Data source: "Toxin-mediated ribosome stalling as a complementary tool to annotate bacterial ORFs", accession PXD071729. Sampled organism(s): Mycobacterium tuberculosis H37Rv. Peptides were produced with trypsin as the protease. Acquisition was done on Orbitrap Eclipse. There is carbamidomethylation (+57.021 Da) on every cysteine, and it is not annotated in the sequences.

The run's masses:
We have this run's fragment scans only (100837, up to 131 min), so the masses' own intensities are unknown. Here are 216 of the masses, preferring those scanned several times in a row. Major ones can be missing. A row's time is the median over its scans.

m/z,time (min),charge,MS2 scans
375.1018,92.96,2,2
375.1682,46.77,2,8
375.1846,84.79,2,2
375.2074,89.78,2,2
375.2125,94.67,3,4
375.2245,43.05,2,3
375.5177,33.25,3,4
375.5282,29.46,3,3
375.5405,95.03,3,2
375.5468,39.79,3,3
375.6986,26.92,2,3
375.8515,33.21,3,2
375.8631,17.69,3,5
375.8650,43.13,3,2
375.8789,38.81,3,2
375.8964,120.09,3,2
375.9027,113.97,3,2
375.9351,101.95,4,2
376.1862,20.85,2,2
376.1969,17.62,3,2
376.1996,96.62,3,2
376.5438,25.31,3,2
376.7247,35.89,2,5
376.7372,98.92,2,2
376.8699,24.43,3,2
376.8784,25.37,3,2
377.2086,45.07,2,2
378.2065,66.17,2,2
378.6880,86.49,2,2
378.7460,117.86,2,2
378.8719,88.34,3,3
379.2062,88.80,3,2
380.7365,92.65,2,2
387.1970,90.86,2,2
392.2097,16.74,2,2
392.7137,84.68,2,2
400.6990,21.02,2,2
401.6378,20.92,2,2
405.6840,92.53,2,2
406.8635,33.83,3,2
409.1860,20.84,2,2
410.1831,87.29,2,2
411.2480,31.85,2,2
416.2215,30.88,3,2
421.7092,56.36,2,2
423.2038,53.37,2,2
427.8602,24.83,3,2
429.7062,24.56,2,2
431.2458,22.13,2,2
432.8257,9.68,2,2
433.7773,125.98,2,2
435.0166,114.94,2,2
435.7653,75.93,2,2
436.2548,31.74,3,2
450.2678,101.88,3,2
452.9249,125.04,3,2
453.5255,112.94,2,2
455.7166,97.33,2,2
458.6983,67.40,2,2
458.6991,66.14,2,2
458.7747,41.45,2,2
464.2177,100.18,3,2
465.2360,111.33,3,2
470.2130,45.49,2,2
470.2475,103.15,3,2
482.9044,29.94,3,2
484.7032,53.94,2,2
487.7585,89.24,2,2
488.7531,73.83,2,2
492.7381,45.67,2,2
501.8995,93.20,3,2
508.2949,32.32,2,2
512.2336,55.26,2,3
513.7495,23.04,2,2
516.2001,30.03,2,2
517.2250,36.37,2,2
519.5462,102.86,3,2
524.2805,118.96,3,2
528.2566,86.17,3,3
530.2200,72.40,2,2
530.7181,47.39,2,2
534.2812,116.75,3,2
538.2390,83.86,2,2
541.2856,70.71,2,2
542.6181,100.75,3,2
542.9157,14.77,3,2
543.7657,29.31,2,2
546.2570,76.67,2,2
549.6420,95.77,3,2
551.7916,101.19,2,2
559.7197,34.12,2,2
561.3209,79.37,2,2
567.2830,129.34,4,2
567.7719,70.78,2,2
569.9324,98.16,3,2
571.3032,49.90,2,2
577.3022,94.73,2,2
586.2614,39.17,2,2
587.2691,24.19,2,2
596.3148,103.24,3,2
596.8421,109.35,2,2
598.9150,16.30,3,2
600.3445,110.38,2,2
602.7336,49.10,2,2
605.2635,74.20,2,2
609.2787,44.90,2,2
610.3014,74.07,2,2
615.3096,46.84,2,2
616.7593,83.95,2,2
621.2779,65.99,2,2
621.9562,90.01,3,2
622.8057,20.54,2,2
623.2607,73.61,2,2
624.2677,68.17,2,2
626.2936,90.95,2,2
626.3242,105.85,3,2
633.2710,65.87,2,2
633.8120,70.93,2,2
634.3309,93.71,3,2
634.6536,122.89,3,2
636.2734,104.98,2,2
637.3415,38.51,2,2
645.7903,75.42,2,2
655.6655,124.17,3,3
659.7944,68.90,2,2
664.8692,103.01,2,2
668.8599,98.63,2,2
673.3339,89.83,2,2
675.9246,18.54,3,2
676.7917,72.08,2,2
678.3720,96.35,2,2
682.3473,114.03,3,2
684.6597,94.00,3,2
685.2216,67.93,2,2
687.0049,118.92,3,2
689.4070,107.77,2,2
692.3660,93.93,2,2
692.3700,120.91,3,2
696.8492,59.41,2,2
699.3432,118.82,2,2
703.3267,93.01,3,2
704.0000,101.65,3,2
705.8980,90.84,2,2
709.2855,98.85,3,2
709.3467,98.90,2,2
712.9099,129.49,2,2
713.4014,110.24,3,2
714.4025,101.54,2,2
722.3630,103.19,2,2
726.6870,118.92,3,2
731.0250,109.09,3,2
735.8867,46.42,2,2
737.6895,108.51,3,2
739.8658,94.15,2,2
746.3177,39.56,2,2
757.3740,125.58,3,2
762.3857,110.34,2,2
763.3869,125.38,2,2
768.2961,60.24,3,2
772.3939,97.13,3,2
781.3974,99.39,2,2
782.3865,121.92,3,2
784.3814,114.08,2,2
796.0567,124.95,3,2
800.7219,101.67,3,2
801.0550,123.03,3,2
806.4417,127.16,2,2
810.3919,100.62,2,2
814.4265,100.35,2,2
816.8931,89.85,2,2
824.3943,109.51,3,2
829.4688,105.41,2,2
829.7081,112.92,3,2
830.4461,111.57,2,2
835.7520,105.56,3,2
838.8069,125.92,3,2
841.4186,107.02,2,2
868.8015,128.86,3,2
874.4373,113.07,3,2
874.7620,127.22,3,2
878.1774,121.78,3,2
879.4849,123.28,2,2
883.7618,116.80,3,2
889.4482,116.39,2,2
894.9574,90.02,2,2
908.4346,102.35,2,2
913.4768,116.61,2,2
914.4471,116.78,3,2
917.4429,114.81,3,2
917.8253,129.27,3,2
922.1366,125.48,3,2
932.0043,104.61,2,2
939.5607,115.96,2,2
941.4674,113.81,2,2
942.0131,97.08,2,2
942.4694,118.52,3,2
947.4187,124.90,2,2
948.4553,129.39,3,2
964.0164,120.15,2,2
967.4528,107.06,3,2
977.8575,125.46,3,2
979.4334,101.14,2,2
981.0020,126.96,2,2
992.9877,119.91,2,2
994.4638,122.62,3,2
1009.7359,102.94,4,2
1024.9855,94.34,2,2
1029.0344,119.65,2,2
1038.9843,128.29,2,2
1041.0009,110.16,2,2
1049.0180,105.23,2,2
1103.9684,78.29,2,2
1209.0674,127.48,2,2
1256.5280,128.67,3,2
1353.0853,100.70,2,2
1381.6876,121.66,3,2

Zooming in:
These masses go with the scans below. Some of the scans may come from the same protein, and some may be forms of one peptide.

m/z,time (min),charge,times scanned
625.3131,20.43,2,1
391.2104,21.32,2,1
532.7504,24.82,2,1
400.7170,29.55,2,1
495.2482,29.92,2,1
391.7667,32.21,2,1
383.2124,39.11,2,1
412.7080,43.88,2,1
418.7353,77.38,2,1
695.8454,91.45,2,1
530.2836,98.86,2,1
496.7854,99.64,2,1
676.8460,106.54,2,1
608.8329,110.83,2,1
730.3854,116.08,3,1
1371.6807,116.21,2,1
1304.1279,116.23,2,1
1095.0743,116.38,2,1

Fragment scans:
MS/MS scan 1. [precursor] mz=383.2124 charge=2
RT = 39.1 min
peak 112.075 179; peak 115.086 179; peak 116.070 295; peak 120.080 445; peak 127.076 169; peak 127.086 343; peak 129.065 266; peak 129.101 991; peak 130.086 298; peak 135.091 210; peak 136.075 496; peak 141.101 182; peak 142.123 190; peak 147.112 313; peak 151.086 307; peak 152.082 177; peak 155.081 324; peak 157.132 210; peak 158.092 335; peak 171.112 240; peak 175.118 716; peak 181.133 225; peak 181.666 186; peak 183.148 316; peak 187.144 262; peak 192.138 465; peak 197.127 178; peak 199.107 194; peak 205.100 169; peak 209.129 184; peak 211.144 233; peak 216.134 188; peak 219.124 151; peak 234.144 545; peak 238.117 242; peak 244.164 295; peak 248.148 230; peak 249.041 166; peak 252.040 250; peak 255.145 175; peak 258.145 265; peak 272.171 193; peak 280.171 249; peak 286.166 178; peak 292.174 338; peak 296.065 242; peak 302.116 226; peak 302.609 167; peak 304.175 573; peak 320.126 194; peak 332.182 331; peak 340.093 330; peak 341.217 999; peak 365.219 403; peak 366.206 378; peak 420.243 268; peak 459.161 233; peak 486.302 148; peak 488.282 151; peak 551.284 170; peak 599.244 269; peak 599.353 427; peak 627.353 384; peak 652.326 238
Explained peaks: {"y(1)-H2O": 129.101, "y(1)-NH3": 130.086, "y(1)": 147.112, "a(2)": 187.144, "b(2)-H2O": 197.127, "y(2)-H2O": 216.134, "y(2)": 234.144, "y(4)": 420.243, "y(5)": 551.284, "y(6)": 652.326}
Top candidate: ITMSVSK (prob. 0.90)
Source protein: Mce-family protein Mce4D (mce4D, I6XHD6)

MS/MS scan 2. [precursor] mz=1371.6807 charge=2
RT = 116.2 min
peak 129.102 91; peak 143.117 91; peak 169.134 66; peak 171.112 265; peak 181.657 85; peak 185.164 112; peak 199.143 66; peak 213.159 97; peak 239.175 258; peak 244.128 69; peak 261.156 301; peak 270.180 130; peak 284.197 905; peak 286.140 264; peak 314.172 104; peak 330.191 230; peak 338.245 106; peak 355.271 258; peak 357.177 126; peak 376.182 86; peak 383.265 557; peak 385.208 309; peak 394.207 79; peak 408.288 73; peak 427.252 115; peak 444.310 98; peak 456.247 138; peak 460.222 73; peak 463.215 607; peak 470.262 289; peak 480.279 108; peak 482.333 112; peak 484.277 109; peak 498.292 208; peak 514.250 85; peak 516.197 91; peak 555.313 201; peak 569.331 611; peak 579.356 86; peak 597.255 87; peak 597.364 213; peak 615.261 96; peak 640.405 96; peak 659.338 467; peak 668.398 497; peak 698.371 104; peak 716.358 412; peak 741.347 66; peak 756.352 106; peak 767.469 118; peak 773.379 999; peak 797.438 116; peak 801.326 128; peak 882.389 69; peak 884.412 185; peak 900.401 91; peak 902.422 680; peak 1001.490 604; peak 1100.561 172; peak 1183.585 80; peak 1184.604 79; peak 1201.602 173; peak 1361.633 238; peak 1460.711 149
Explained peaks: {"y(1)-H2O": 129.102, "a(2)": 143.117, "b(2)": 171.112, "int. LV-CO": 185.164, "int. VV": 199.143, "int. LV": 213.159, "y(2)-NH3": 244.128, "y(2)": 261.156, "b(3)": 284.197, "int. VDA": 286.140, "int. VVD": 314.172, "a(4)": 355.271, "int. AVEG": 357.177, "y(3)": 376.182, "b(4)": 383.265, "int. VVDA": 385.208, "int. LVVD": 427.252, "int. VVCT": 460.222, "y(4)": 463.215, "b(5)": 482.333, "b(6)-H2O": 579.356, "b(6)": 597.364, "a(7)": 640.405, "y(6)": 659.338, "b(7)": 668.398, "y(7)": 716.358, "y(8)-NH3": 756.352, "b(8)": 767.469, "y(8)": 773.379, "y(9)-H2O": 884.412, "y(9)": 902.422, "y(10)": 1001.490, "y(11)": 1100.561, "b(12)": 1183.585, "y(12)": 1201.602, "y(13)": 1361.633, "y(14)": 1460.711}
Top candidate: VALVVDAVEGDDVVCTVVEGGPVSDNK (prob. 0.99)
Source protein: Pyruvate kinase (pyk, P9WKE5)

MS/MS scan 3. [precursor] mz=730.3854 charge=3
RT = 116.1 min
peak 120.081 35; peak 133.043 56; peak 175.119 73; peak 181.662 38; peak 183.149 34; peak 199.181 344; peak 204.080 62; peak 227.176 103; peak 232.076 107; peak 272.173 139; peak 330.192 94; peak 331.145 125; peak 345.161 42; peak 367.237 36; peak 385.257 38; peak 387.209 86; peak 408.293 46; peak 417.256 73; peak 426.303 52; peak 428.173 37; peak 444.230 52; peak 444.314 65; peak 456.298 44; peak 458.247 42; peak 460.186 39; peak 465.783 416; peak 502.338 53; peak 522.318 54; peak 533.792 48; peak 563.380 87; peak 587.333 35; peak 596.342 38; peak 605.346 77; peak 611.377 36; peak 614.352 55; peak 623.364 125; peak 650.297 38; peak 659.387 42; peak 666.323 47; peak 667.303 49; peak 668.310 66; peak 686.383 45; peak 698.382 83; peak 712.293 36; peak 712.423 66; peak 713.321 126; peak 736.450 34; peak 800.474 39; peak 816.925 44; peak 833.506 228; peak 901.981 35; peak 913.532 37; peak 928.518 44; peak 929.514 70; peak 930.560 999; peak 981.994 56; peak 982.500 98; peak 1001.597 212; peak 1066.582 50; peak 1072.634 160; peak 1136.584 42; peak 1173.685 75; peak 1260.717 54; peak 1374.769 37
Explained peaks: {"imm C(cam)": 133.043, "y(1)": 175.119, "a(2)": 199.181, "int. CA-CO": 204.080, "b(2)": 227.176, "int. CA": 232.076, "y(2)": 272.173, "int. CAV": 331.145, "int. ICA": 345.161, "y(3)": 385.257, "b(3)": 387.209, "y(7)++": 417.256, "int. ICAV": 444.230, "b(4)": 458.247, "int. CAVE": 460.186, "y(8)++": 465.783, "y(4)": 522.318, "y(5)": 623.364, "y(6)": 736.450, "y(15)++": 816.925, "y(7)": 833.506, "y(17)++": 901.981, "y(8)-NH3": 913.532, "y(8)": 930.560, "y(18)++": 981.994, "y(18)++ M+1": 982.500, "y(9)": 1001.597, "y(10)": 1072.634, "y(11)": 1173.685, "y(12)": 1260.717, "y(13)": 1374.769}
Top candidate: IICAVEENSTAAPPLTHIPR (prob. 0.99)
Source protein: Pyruvate kinase (pyk, P9WKE5)

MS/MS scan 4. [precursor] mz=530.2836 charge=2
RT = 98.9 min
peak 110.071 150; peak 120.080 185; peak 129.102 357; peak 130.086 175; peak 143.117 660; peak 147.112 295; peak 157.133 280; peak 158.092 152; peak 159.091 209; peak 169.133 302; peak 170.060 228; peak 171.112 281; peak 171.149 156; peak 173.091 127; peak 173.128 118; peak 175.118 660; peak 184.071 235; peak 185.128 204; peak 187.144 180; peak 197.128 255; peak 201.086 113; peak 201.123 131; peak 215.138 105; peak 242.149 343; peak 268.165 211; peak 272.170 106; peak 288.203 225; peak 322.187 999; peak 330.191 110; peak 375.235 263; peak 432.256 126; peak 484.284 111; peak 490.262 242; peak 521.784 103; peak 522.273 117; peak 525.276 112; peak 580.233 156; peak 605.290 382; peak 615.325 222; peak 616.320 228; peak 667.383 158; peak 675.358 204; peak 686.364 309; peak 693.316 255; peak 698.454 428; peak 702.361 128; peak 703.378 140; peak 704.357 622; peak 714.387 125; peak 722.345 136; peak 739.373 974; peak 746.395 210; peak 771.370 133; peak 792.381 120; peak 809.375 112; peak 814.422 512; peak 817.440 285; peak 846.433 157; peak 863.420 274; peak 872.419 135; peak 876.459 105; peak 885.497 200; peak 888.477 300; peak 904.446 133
Explained peaks: {"y(1)-NH3": 158.092, "imm W": 159.091, "a(2)": 173.091, "y(1)": 175.118, "b(2)": 201.086, "y(2)": 288.203, "y(3)": 375.235, "y(6)": 675.358, "y(7)": 746.395}
Top candidate: AELAGGWSIR (prob. 0.90)
Source protein: Thymidine phosphorylase (deoA, P9WFS1)
Likely interfering peptide: GLALVDDVTR, 2+, precursor 529.80. Ions: b(2) 171.112, b(3) 242.149, y(4) 490.262, y(5) 605.290, y(6) 704.357, y(7) 817.440, y(8) 888.477

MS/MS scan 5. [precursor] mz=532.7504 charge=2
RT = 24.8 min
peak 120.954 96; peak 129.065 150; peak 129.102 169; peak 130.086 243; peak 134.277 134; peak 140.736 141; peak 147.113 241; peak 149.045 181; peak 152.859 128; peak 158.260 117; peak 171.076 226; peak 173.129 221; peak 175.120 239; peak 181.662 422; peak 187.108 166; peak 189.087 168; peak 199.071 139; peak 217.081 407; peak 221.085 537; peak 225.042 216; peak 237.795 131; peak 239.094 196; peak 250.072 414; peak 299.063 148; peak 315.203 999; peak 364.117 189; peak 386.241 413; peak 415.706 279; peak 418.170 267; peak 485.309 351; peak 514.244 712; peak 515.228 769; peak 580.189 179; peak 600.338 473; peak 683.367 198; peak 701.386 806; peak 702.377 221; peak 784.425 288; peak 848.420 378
Explained peaks: {"y(1)-H2O": 129.102, "y(1)-NH3": 130.086, "y(1)": 147.113, "a(2)": 189.087, "b(2)-H2O": 199.071, "b(2)": 217.081, "y(3)": 315.203, "b(3)": 364.117, "y(4)": 386.241, "y(8)-H2O++": 415.706, "y(5)": 485.309, "b(5)": 580.189, "y(6)": 600.338, "y(7)-H2O": 683.367, "y(7)": 701.386, "y(8)-CH4SO": 784.425, "y(8)": 848.420}
Top candidate: TDM[Oxidation]TDVAPAK (prob. 0.99)
Source protein: Cell envelope integrity protein Cei (cei, I6Y1I5)

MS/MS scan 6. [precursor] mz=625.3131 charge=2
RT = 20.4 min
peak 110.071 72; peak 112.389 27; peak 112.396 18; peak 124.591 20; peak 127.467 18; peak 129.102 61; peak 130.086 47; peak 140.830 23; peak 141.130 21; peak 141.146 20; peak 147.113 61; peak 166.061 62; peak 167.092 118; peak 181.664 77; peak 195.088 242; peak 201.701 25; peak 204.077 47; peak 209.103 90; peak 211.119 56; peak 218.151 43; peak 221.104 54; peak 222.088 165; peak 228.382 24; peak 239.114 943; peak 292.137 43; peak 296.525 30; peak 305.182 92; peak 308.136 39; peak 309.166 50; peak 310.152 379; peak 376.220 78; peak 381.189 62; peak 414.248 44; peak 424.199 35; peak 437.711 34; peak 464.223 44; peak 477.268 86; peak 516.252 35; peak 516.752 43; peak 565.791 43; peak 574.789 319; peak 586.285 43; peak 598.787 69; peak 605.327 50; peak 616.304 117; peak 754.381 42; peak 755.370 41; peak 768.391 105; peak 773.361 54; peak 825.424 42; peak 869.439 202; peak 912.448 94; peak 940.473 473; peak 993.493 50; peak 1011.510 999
Explained peaks: {"imm H": 110.071, "y(1)-H2O": 129.102, "y(1)-NH3": 130.086, "y(1)": 147.113, "int. HA": 209.103, "a(2)": 211.119, "y(2)": 218.151, "b(2)-H2O": 221.104, "b(2)": 239.114, "b(3)-H2O": 292.137, "y(3)": 305.182, "b(3)": 310.152, "y(4)": 376.220, "b(4)": 381.189, "b(8)++": 437.711, "b(5)-H2O": 464.223, "y(5)": 477.268, "y(11)-H2O++": 565.791, "y(11)++": 574.789, "y(6)": 605.327, "prec-H2O++": 616.304, "y(7)": 768.391, "b(7)": 773.361, "y(8)": 869.439, "y(9)": 940.473, "y(10)-H2O": 993.493, "y(10)": 1011.510}
Top candidate: THAATYQTASAK (prob. 0.99)
Source protein: PE family protein PE31 (PE31, I6YG87)
Likely interfering peptide: AGAHSAGGPEPAAR, 2+, precursor 624.81. Ions: y(4) 414.248, b(5) 424.199, y(8) 754.381, y(9) 825.424

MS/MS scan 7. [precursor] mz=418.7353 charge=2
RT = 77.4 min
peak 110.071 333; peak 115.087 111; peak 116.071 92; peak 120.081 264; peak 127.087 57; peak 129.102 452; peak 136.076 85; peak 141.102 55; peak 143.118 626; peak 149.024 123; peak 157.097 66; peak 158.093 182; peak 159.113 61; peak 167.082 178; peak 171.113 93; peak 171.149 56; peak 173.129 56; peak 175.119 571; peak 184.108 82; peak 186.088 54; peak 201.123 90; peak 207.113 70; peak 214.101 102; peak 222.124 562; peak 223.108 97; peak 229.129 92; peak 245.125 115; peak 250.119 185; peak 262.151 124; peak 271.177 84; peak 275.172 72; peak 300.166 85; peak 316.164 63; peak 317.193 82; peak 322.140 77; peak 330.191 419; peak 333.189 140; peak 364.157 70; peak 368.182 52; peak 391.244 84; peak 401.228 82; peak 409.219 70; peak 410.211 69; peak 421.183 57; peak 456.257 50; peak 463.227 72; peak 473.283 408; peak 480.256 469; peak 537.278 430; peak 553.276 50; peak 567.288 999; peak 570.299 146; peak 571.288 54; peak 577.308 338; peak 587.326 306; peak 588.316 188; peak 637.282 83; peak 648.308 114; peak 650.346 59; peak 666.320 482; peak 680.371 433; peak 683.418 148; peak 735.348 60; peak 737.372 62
Explained peaks: {"a(2)": 129.102, "imm Y": 136.076, "b(2)": 157.097, "y(1)-NH3": 158.093, "y(1)": 175.119, "y(2)-NH3": 229.129, "y(3)-NH3": 300.166, "y(3)": 317.193, "int. SYA": 322.140, "y(4)-NH3": 463.227, "y(4)": 480.256, "y(5)": 567.288, "y(6)": 680.371}
Top candidate: GVISYAAR (prob. 0.99)
Source protein: Pyruvate kinase (pyk, P9WKE5)

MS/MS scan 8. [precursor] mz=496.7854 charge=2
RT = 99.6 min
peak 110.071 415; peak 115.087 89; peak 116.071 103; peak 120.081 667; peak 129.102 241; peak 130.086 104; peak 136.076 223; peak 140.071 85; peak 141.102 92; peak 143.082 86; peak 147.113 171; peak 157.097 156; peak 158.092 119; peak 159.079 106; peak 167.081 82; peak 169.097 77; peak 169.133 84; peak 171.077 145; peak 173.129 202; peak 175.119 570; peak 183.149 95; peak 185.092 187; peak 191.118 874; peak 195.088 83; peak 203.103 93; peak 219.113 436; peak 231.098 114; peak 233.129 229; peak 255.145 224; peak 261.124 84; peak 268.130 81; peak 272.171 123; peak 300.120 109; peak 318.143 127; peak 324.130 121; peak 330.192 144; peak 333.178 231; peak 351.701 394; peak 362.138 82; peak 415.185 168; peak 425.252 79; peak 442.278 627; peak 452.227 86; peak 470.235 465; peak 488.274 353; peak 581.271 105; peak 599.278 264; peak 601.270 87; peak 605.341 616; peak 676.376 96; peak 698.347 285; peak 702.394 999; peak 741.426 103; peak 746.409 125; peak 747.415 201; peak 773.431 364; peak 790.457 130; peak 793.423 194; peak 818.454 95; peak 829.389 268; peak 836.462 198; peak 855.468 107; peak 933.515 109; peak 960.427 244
Explained peaks: {"imm Y": 136.076, "y(1)-NH3": 158.092, "y(1)": 175.119, "prec-NH3++": 488.274, "b(6)": 676.376, "b(7)": 747.415, "a(8)": 790.457, "b(8)": 818.454, "y(8)": 836.462}
Top candidate: RGVISYAAR (prob. 0.90)
Source protein: Pyruvate kinase (pyk, P9WKE5)
Likely interfering peptide: LPSTEMMVEHGEK, 3+, precursor 496.57. Ions: y(1) 147.113, y(3) 333.178, y(4) 470.235, y(5) 599.278, y(6) 698.347, y(7) 829.389, y(8) 960.427

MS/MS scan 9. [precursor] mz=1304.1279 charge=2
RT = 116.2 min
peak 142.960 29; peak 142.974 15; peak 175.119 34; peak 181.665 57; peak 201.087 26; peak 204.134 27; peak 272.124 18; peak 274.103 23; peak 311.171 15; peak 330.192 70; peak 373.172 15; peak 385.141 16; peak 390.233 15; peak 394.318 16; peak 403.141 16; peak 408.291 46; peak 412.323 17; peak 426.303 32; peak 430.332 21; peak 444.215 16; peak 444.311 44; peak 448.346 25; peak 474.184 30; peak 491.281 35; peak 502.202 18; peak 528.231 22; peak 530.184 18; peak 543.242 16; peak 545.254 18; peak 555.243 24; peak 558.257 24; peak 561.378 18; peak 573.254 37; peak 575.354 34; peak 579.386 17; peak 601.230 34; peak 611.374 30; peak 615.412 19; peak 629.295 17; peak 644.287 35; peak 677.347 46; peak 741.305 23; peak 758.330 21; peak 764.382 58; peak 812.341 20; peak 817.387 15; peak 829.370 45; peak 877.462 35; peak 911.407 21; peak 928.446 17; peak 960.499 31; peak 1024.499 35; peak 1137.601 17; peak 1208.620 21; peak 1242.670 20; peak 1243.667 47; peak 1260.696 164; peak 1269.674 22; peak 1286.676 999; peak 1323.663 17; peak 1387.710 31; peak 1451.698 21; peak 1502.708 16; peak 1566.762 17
Explained peaks: {"b(2)": 201.087, "y(2)": 204.134, "b(3)": 272.124, "int. ASD": 274.103, "int. ASDV": 373.172, "y(4)": 390.233, "b(5)": 474.184, "y(5)": 491.281, "a(6)": 545.254, "b(6)-H2O": 555.243, "b(6)": 573.254, "b(7)": 644.287, "y(7)": 677.347, "b(8)-NH3": 741.305, "b(8)": 758.330, "y(8)": 764.382, "b(9)-NH3": 812.341, "b(9)": 829.370, "y(9)": 877.462, "b(10)-NH3": 911.407, "b(10)": 928.446, "y(10)-CH4SO": 960.499, "y(10)": 1024.499, "y(11)": 1137.601, "y(12)": 1208.620, "y(13)": 1323.663, "y(15)-CH4SO": 1387.710, "y(15)": 1451.698}
Top candidate: AEASDVANAVLDGADALM[Oxidation]LSGETSVGK (prob. 0.99)
Source protein: Pyruvate kinase (pyk, P9WKE5)

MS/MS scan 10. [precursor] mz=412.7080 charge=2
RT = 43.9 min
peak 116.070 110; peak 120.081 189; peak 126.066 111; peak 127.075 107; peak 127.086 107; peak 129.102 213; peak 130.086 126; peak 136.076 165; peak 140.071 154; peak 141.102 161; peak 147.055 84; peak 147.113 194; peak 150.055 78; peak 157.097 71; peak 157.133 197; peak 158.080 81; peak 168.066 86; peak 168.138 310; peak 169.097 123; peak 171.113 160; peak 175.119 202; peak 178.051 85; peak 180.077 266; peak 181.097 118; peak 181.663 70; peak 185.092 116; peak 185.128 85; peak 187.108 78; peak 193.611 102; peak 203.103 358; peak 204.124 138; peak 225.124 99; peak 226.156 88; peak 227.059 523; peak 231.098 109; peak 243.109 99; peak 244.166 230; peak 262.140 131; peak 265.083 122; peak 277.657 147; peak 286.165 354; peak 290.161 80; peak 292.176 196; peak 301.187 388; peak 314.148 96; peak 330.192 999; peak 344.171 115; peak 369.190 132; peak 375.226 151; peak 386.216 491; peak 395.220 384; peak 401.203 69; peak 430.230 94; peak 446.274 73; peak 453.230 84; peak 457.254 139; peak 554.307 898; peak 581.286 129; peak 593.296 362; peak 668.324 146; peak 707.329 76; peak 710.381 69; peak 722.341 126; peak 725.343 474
Explained peaks: {"imm F": 120.081, "a(2)": 129.102, "b(2)": 157.097, "y(1)": 175.119, "y(3)": 453.230, "y(5)": 581.286, "y(6)": 668.324, "y(7)-H2O": 707.329, "y(7)": 725.343}
Top candidate: VGSGAFMR (prob. 0.90)
Source protein: Thymidine phosphorylase (deoA, P9WFS1)
Likely interfering peptide: TEYEGPK, 2+, precursor 412.20. Ions: y(1) 147.113, b(2) 231.098, y(2) 244.166, y(3) 301.187, y(4) 430.230, y(5) 593.296, y(6) 722.341

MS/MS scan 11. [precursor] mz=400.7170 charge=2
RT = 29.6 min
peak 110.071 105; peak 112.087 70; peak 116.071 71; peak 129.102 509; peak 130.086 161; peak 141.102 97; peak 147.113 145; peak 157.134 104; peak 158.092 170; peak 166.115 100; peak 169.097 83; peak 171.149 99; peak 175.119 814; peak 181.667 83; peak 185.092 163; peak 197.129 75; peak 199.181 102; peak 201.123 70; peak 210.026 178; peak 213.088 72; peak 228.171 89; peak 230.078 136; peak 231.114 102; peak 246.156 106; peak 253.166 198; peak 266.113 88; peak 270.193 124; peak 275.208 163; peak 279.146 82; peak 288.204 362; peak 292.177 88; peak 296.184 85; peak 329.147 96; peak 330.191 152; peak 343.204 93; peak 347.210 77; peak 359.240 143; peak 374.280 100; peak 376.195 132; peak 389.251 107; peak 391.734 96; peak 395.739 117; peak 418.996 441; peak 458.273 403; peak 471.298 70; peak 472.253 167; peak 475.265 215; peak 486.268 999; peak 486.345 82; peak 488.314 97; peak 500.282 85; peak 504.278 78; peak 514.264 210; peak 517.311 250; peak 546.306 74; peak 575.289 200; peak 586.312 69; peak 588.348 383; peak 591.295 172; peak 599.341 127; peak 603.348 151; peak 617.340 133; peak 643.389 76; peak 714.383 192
Explained peaks: {"imm R-NH3": 112.087, "y(1)-NH3": 158.092, "y(1)": 175.119, "a(2)": 185.092, "b(2)": 213.088, "b(3)-H2O": 266.113, "y(2)": 288.204, "y(6)++": 343.204, "y(3)": 389.251, "y(4)-NH3": 500.282, "y(4)": 517.311, "y(5)": 588.348}
Top candidate: DPAQTLR (prob. 0.99)
Source protein: Thymidine phosphorylase (deoA, P9WFS1)
Likely interfering peptide: LRSEIDNVKK, 3+, precursor 401.24. Ions: y(1) 147.113, b(2) 270.193, y(2) 275.208, y(3) 374.280, b(4) 486.268, y(5) 603.348, b(6) 714.383

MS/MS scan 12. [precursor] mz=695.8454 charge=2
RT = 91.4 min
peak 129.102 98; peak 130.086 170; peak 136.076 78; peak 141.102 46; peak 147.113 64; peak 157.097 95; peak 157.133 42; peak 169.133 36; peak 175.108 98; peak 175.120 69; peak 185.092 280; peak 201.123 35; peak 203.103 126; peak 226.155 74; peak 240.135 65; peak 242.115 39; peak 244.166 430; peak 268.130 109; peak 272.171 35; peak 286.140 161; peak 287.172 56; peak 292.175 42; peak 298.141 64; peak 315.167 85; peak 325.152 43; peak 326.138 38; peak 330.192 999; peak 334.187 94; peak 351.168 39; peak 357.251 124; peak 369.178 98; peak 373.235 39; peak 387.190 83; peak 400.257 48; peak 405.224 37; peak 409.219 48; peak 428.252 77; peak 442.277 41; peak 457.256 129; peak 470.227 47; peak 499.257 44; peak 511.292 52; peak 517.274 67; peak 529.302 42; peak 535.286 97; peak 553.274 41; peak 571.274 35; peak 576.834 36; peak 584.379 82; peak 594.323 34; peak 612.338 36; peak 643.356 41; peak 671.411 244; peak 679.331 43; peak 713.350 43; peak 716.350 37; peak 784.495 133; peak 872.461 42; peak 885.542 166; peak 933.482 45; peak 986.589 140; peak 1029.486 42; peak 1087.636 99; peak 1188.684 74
Explained peaks: {"a(2)": 157.133, "y(1)": 175.120, "y(4)": 442.277, "y(6)": 716.350}
Top candidate: ALLTEM[Oxidation]NCPLGR (prob. 0.90)
Source protein: Thymidine phosphorylase (deoA, P9WFS1)
Likely interfering peptide: TTTTTTISGGILPK, 2+, precursor 695.89. Ions: y(1) 147.113, b(2) 203.103, y(2) 244.166, y(3) 357.251, y(6) 584.379, y(7) 671.411, y(8) 784.495, y(9) 885.542, y(10) 986.589, y(11) 1087.636, y(12) 1188.684

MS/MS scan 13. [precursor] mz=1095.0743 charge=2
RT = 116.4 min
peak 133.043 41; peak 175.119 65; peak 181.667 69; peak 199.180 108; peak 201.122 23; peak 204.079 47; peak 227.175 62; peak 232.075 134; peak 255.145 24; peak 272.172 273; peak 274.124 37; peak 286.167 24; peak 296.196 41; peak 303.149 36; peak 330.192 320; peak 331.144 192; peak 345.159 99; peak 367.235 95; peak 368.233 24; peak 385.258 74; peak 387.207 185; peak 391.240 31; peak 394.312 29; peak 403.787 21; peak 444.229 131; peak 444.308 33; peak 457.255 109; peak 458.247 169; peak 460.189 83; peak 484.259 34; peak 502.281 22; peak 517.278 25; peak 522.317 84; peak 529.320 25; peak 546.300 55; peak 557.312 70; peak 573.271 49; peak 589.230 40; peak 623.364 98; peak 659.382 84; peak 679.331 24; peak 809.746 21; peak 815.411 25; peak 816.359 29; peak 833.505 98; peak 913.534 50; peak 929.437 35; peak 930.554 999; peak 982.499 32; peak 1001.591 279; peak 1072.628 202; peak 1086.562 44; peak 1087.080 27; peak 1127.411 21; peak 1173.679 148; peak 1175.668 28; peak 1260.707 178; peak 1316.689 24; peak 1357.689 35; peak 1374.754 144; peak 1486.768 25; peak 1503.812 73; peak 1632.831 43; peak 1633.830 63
The same neutral mass as scan 3, in a different charge state and at about the same time. The peaks in common include scan 3's y(5), y(7), y(8), y(9), y(10), y(11), y(12) and y(13).
Explained peaks: {"imm C(cam)": 133.043, "y(1)": 175.119, "a(2)": 199.180, "int. CA-CO": 204.079, "b(2)": 227.175, "int. CA": 232.075, "y(2)-NH3": 255.145, "y(2)": 272.172, "int. IC": 274.124, "int. CAV": 331.144, "int. ICA": 345.159, "y(3)-NH3": 368.233, "y(3)": 385.258, "b(3)": 387.207, "int. ICAV": 444.229, "b(4)": 458.247, "int. CAVE": 460.189, "y(4)": 522.317, "a(5)": 529.320, "b(5)": 557.312, "y(5)": 623.364, "y(7)": 833.505, "y(8)-NH3": 913.534, "b(8)": 929.437, "y(8)": 930.554, "y(9)": 1001.591, "y(10)": 1072.628, "prec-NH3++": 1086.562, "y(11)": 1173.679, "y(12)": 1260.707, "y(13)": 1374.754, "y(14)-NH3": 1486.768, "y(14)": 1503.812, "y(15)": 1632.831, "y(15) M+1": 1633.830}
Top candidate: IICAVEENSTAAPPLTHIPR (prob. 0.99)
Source protein: Pyruvate kinase (pyk, P9WKE5)

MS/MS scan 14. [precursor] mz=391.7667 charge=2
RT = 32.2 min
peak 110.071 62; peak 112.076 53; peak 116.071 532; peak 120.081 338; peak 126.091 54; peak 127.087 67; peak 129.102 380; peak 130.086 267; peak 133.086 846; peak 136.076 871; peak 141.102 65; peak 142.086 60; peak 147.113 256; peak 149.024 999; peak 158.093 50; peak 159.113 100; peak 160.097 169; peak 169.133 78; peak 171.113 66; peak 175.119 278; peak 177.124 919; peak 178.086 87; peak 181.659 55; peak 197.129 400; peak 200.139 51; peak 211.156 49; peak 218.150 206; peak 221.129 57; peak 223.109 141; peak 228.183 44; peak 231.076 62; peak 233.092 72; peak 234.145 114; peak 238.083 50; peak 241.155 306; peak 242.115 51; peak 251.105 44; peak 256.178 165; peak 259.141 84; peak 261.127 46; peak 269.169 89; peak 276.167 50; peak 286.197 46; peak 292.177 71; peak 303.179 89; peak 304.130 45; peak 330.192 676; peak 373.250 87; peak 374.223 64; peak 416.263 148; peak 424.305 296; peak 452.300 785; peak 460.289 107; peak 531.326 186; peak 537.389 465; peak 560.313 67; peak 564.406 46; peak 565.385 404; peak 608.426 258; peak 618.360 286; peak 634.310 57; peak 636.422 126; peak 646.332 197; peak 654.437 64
Explained peaks: {"y(1)-H2O": 129.102, "y(1)-NH3": 130.086, "y(1)": 147.113, "y(2)-H2O": 200.139, "y(2)": 218.150, "a(2)": 228.183, "b(2)": 256.178, "a(4)": 424.305, "b(4)": 452.300, "a(5)": 537.389, "b(5)": 565.385, "a(6)": 608.426, "b(6)": 636.422}
Top candidate: RVPVIAK (prob. 0.98)
Source protein: Pyruvate kinase (pyk, P9WKE5)

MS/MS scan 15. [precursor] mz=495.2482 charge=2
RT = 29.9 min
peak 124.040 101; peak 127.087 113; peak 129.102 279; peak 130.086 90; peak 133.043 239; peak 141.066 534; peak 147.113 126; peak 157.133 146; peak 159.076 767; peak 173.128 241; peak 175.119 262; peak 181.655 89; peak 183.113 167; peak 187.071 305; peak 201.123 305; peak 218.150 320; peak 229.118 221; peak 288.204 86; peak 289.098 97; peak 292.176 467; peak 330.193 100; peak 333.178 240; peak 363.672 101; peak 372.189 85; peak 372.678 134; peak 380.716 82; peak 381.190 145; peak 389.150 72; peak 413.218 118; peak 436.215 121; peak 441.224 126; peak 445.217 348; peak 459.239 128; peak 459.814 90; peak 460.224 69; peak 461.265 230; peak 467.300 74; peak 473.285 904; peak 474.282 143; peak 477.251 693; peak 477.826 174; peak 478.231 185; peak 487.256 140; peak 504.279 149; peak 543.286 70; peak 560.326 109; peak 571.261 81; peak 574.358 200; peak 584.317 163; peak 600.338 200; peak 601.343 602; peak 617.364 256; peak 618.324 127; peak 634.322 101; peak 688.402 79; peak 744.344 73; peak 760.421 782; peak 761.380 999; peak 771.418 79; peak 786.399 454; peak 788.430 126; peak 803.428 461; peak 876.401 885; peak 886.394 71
Explained peaks: {"imm C(cam)": 133.043, "y(1)": 175.119, "a(2)": 201.123, "b(2)": 229.118, "y(2)": 288.204, "y(6)-NH3++": 372.678, "y(6)++": 381.190, "b(3)": 389.150, "y(4)": 473.285, "y(5)-NH3": 584.317, "y(5)": 601.343, "y(6)-NH3": 744.344, "y(6)": 761.380, "y(7)": 876.401}
Top candidate: LDCQGQIR (prob. 0.99)
Source protein: Cell envelope integrity protein Cei (cei, I6Y1I5)

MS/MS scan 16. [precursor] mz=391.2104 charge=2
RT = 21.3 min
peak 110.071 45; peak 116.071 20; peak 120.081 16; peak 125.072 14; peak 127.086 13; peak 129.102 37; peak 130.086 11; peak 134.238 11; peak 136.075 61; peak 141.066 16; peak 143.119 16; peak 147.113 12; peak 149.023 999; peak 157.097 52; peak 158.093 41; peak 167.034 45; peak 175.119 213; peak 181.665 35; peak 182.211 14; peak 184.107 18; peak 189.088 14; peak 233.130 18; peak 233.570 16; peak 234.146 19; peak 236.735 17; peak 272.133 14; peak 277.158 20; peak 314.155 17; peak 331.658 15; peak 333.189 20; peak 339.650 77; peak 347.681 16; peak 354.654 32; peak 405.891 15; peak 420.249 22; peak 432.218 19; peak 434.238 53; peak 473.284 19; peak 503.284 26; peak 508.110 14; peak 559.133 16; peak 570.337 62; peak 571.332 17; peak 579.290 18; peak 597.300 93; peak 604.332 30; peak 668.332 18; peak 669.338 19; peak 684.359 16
Against scan 1, this peptide measures about 16.00 Da heavier. Shared peaks include scan 1's y(1), y(2) and y(4). Moved by the same mass: that scan's y(6) to 668.332.
Explained peaks: {"y(1)-H2O": 129.102, "y(1)-NH3": 130.086, "y(1)": 147.113, "y(2)": 234.146, "y(4)": 420.249, "y(5)-CH4SO": 503.284, "y(6)-CH4SO": 604.332, "y(6)": 668.332}
Top candidate: ITM[Oxidation]SVSK (prob. 0.90)
Source protein: Mce-family protein Mce4D (mce4D, I6XHD6)

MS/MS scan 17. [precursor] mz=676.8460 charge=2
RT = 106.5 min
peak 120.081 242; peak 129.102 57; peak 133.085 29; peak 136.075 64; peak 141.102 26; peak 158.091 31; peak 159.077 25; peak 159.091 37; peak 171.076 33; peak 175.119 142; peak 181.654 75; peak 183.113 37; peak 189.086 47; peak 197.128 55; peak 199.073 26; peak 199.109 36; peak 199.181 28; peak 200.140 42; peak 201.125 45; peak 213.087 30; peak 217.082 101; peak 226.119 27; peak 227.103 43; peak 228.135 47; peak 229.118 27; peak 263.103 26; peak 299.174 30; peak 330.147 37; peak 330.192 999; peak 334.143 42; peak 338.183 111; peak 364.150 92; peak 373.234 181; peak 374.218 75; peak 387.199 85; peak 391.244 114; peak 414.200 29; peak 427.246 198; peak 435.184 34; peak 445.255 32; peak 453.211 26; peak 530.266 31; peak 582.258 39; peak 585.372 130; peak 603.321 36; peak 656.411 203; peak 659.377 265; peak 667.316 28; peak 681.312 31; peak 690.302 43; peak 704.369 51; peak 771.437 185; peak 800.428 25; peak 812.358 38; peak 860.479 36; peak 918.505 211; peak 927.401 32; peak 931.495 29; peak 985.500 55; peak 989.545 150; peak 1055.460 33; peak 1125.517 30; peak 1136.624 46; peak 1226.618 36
Explained peaks: {"imm F": 120.081, "y(1)-NH3": 158.091, "y(1)": 175.119, "a(2)": 189.086, "b(2)-H2O": 199.073, "b(2)": 217.082, "int. DFA": 334.143, "b(3)": 364.150, "b(4)": 435.184, "b(5)": 582.258, "y(5)": 585.372, "y(6)": 656.411, "y(7)": 771.437, "y(8)": 918.505, "y(9)": 989.545, "y(10)": 1136.624}
Top candidate: TDFAFDAPTVIR (prob. 0.99)
Source protein: Thymidine phosphorylase (deoA, P9WFS1)

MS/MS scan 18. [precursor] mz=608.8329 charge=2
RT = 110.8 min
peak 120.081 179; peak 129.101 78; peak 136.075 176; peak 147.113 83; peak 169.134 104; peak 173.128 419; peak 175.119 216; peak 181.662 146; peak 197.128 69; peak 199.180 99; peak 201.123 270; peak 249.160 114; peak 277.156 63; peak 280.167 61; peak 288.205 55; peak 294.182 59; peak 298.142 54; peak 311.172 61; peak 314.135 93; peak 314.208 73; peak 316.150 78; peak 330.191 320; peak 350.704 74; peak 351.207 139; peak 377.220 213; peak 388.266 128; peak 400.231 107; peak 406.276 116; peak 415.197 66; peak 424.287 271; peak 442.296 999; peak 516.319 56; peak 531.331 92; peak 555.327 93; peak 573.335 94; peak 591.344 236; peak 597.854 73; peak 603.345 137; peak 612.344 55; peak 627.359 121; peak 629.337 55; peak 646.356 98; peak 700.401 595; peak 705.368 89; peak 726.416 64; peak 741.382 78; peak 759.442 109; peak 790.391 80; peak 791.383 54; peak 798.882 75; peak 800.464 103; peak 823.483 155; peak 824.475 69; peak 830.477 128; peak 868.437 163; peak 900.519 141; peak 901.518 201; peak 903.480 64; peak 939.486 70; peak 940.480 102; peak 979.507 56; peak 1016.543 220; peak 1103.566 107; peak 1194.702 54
Explained peaks: {"y(1)-H2O": 129.101, "y(1)": 147.113, "a(2)": 173.128, "b(2)": 201.123, "b(3)-H2O": 298.142, "b(3)": 316.150, "int. IDW": 415.197, "y(4)": 531.331, "y(5)-NH3": 629.337, "y(5)": 646.356, "y(6)": 759.442, "y(7)": 830.477, "y(8)": 901.518, "y(9)": 1016.543, "y(10)": 1103.566}
Top candidate: LSDAAIDWVVK (prob. 0.99)
Source protein: Thymidine phosphorylase (deoA, P9WFS1)
Likely interfering peptide: TVLESVPPVTVPSEIVR, 3+, precursor 608.02. Ions: y(1) 175.119, b(3) 314.208, y(4) 516.319, y(5) 603.345, y(6) 700.401, y(8) 900.519

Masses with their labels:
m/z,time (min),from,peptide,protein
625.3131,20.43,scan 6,THAATYQTASAK,PE31
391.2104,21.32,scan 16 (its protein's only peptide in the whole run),ITM[Oxidation]SVSK,mce4D (rests on one peptide)
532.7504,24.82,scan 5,TDM[Oxidation]TDVAPAK,cei
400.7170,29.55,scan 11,DPAQTLR,deoA
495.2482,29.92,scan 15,LDCQGQIR,cei
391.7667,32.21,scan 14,RVPVIAK,pyk
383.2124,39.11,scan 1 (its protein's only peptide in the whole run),ITMSVSK,mce4D (rests on one peptide)
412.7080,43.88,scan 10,VGSGAFMR,deoA
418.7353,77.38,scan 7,GVISYAAR,pyk
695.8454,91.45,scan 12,ALLTEM[Oxidation]NCPLGR,deoA
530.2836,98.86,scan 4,AELAGGWSIR,deoA
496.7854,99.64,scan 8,RGVISYAAR,pyk
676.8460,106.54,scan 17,TDFAFDAPTVIR,deoA
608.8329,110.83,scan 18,LSDAAIDWVVK,deoA
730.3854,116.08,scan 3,IICAVEENSTAAPPLTHIPR,pyk
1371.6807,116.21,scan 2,VALVVDAVEGDDVVCTVVEGGPVSDNK,pyk
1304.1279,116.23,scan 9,AEASDVANAVLDGADALM[Oxidation]LSGETSVGK,pyk
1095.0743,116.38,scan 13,IICAVEENSTAAPPLTHIPR,pyk

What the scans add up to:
- Scans 2, 3, 7, 8, 9, 13 and 14: 6 peptides of Pyruvate kinase (pyk, P9WKE5). These scans cover residues 129-155, 212-218, 291-317, 329-348 and 351-359 of its 472 residues.
- Scans 4, 10, 11, 12, 17 and 18: 6 peptides of Thymidine phosphorylase (deoA, P9WFS1). These scans cover residues 2-13, 21-31, 206-213, 238-249, 293-299 and 403-412 of its 427 residues.
- Scans 5 and 15: 2 peptides of Cell envelope integrity protein Cei (cei, I6Y1I5). These scans cover residues 78-87 and 133-140 of its 216 residues.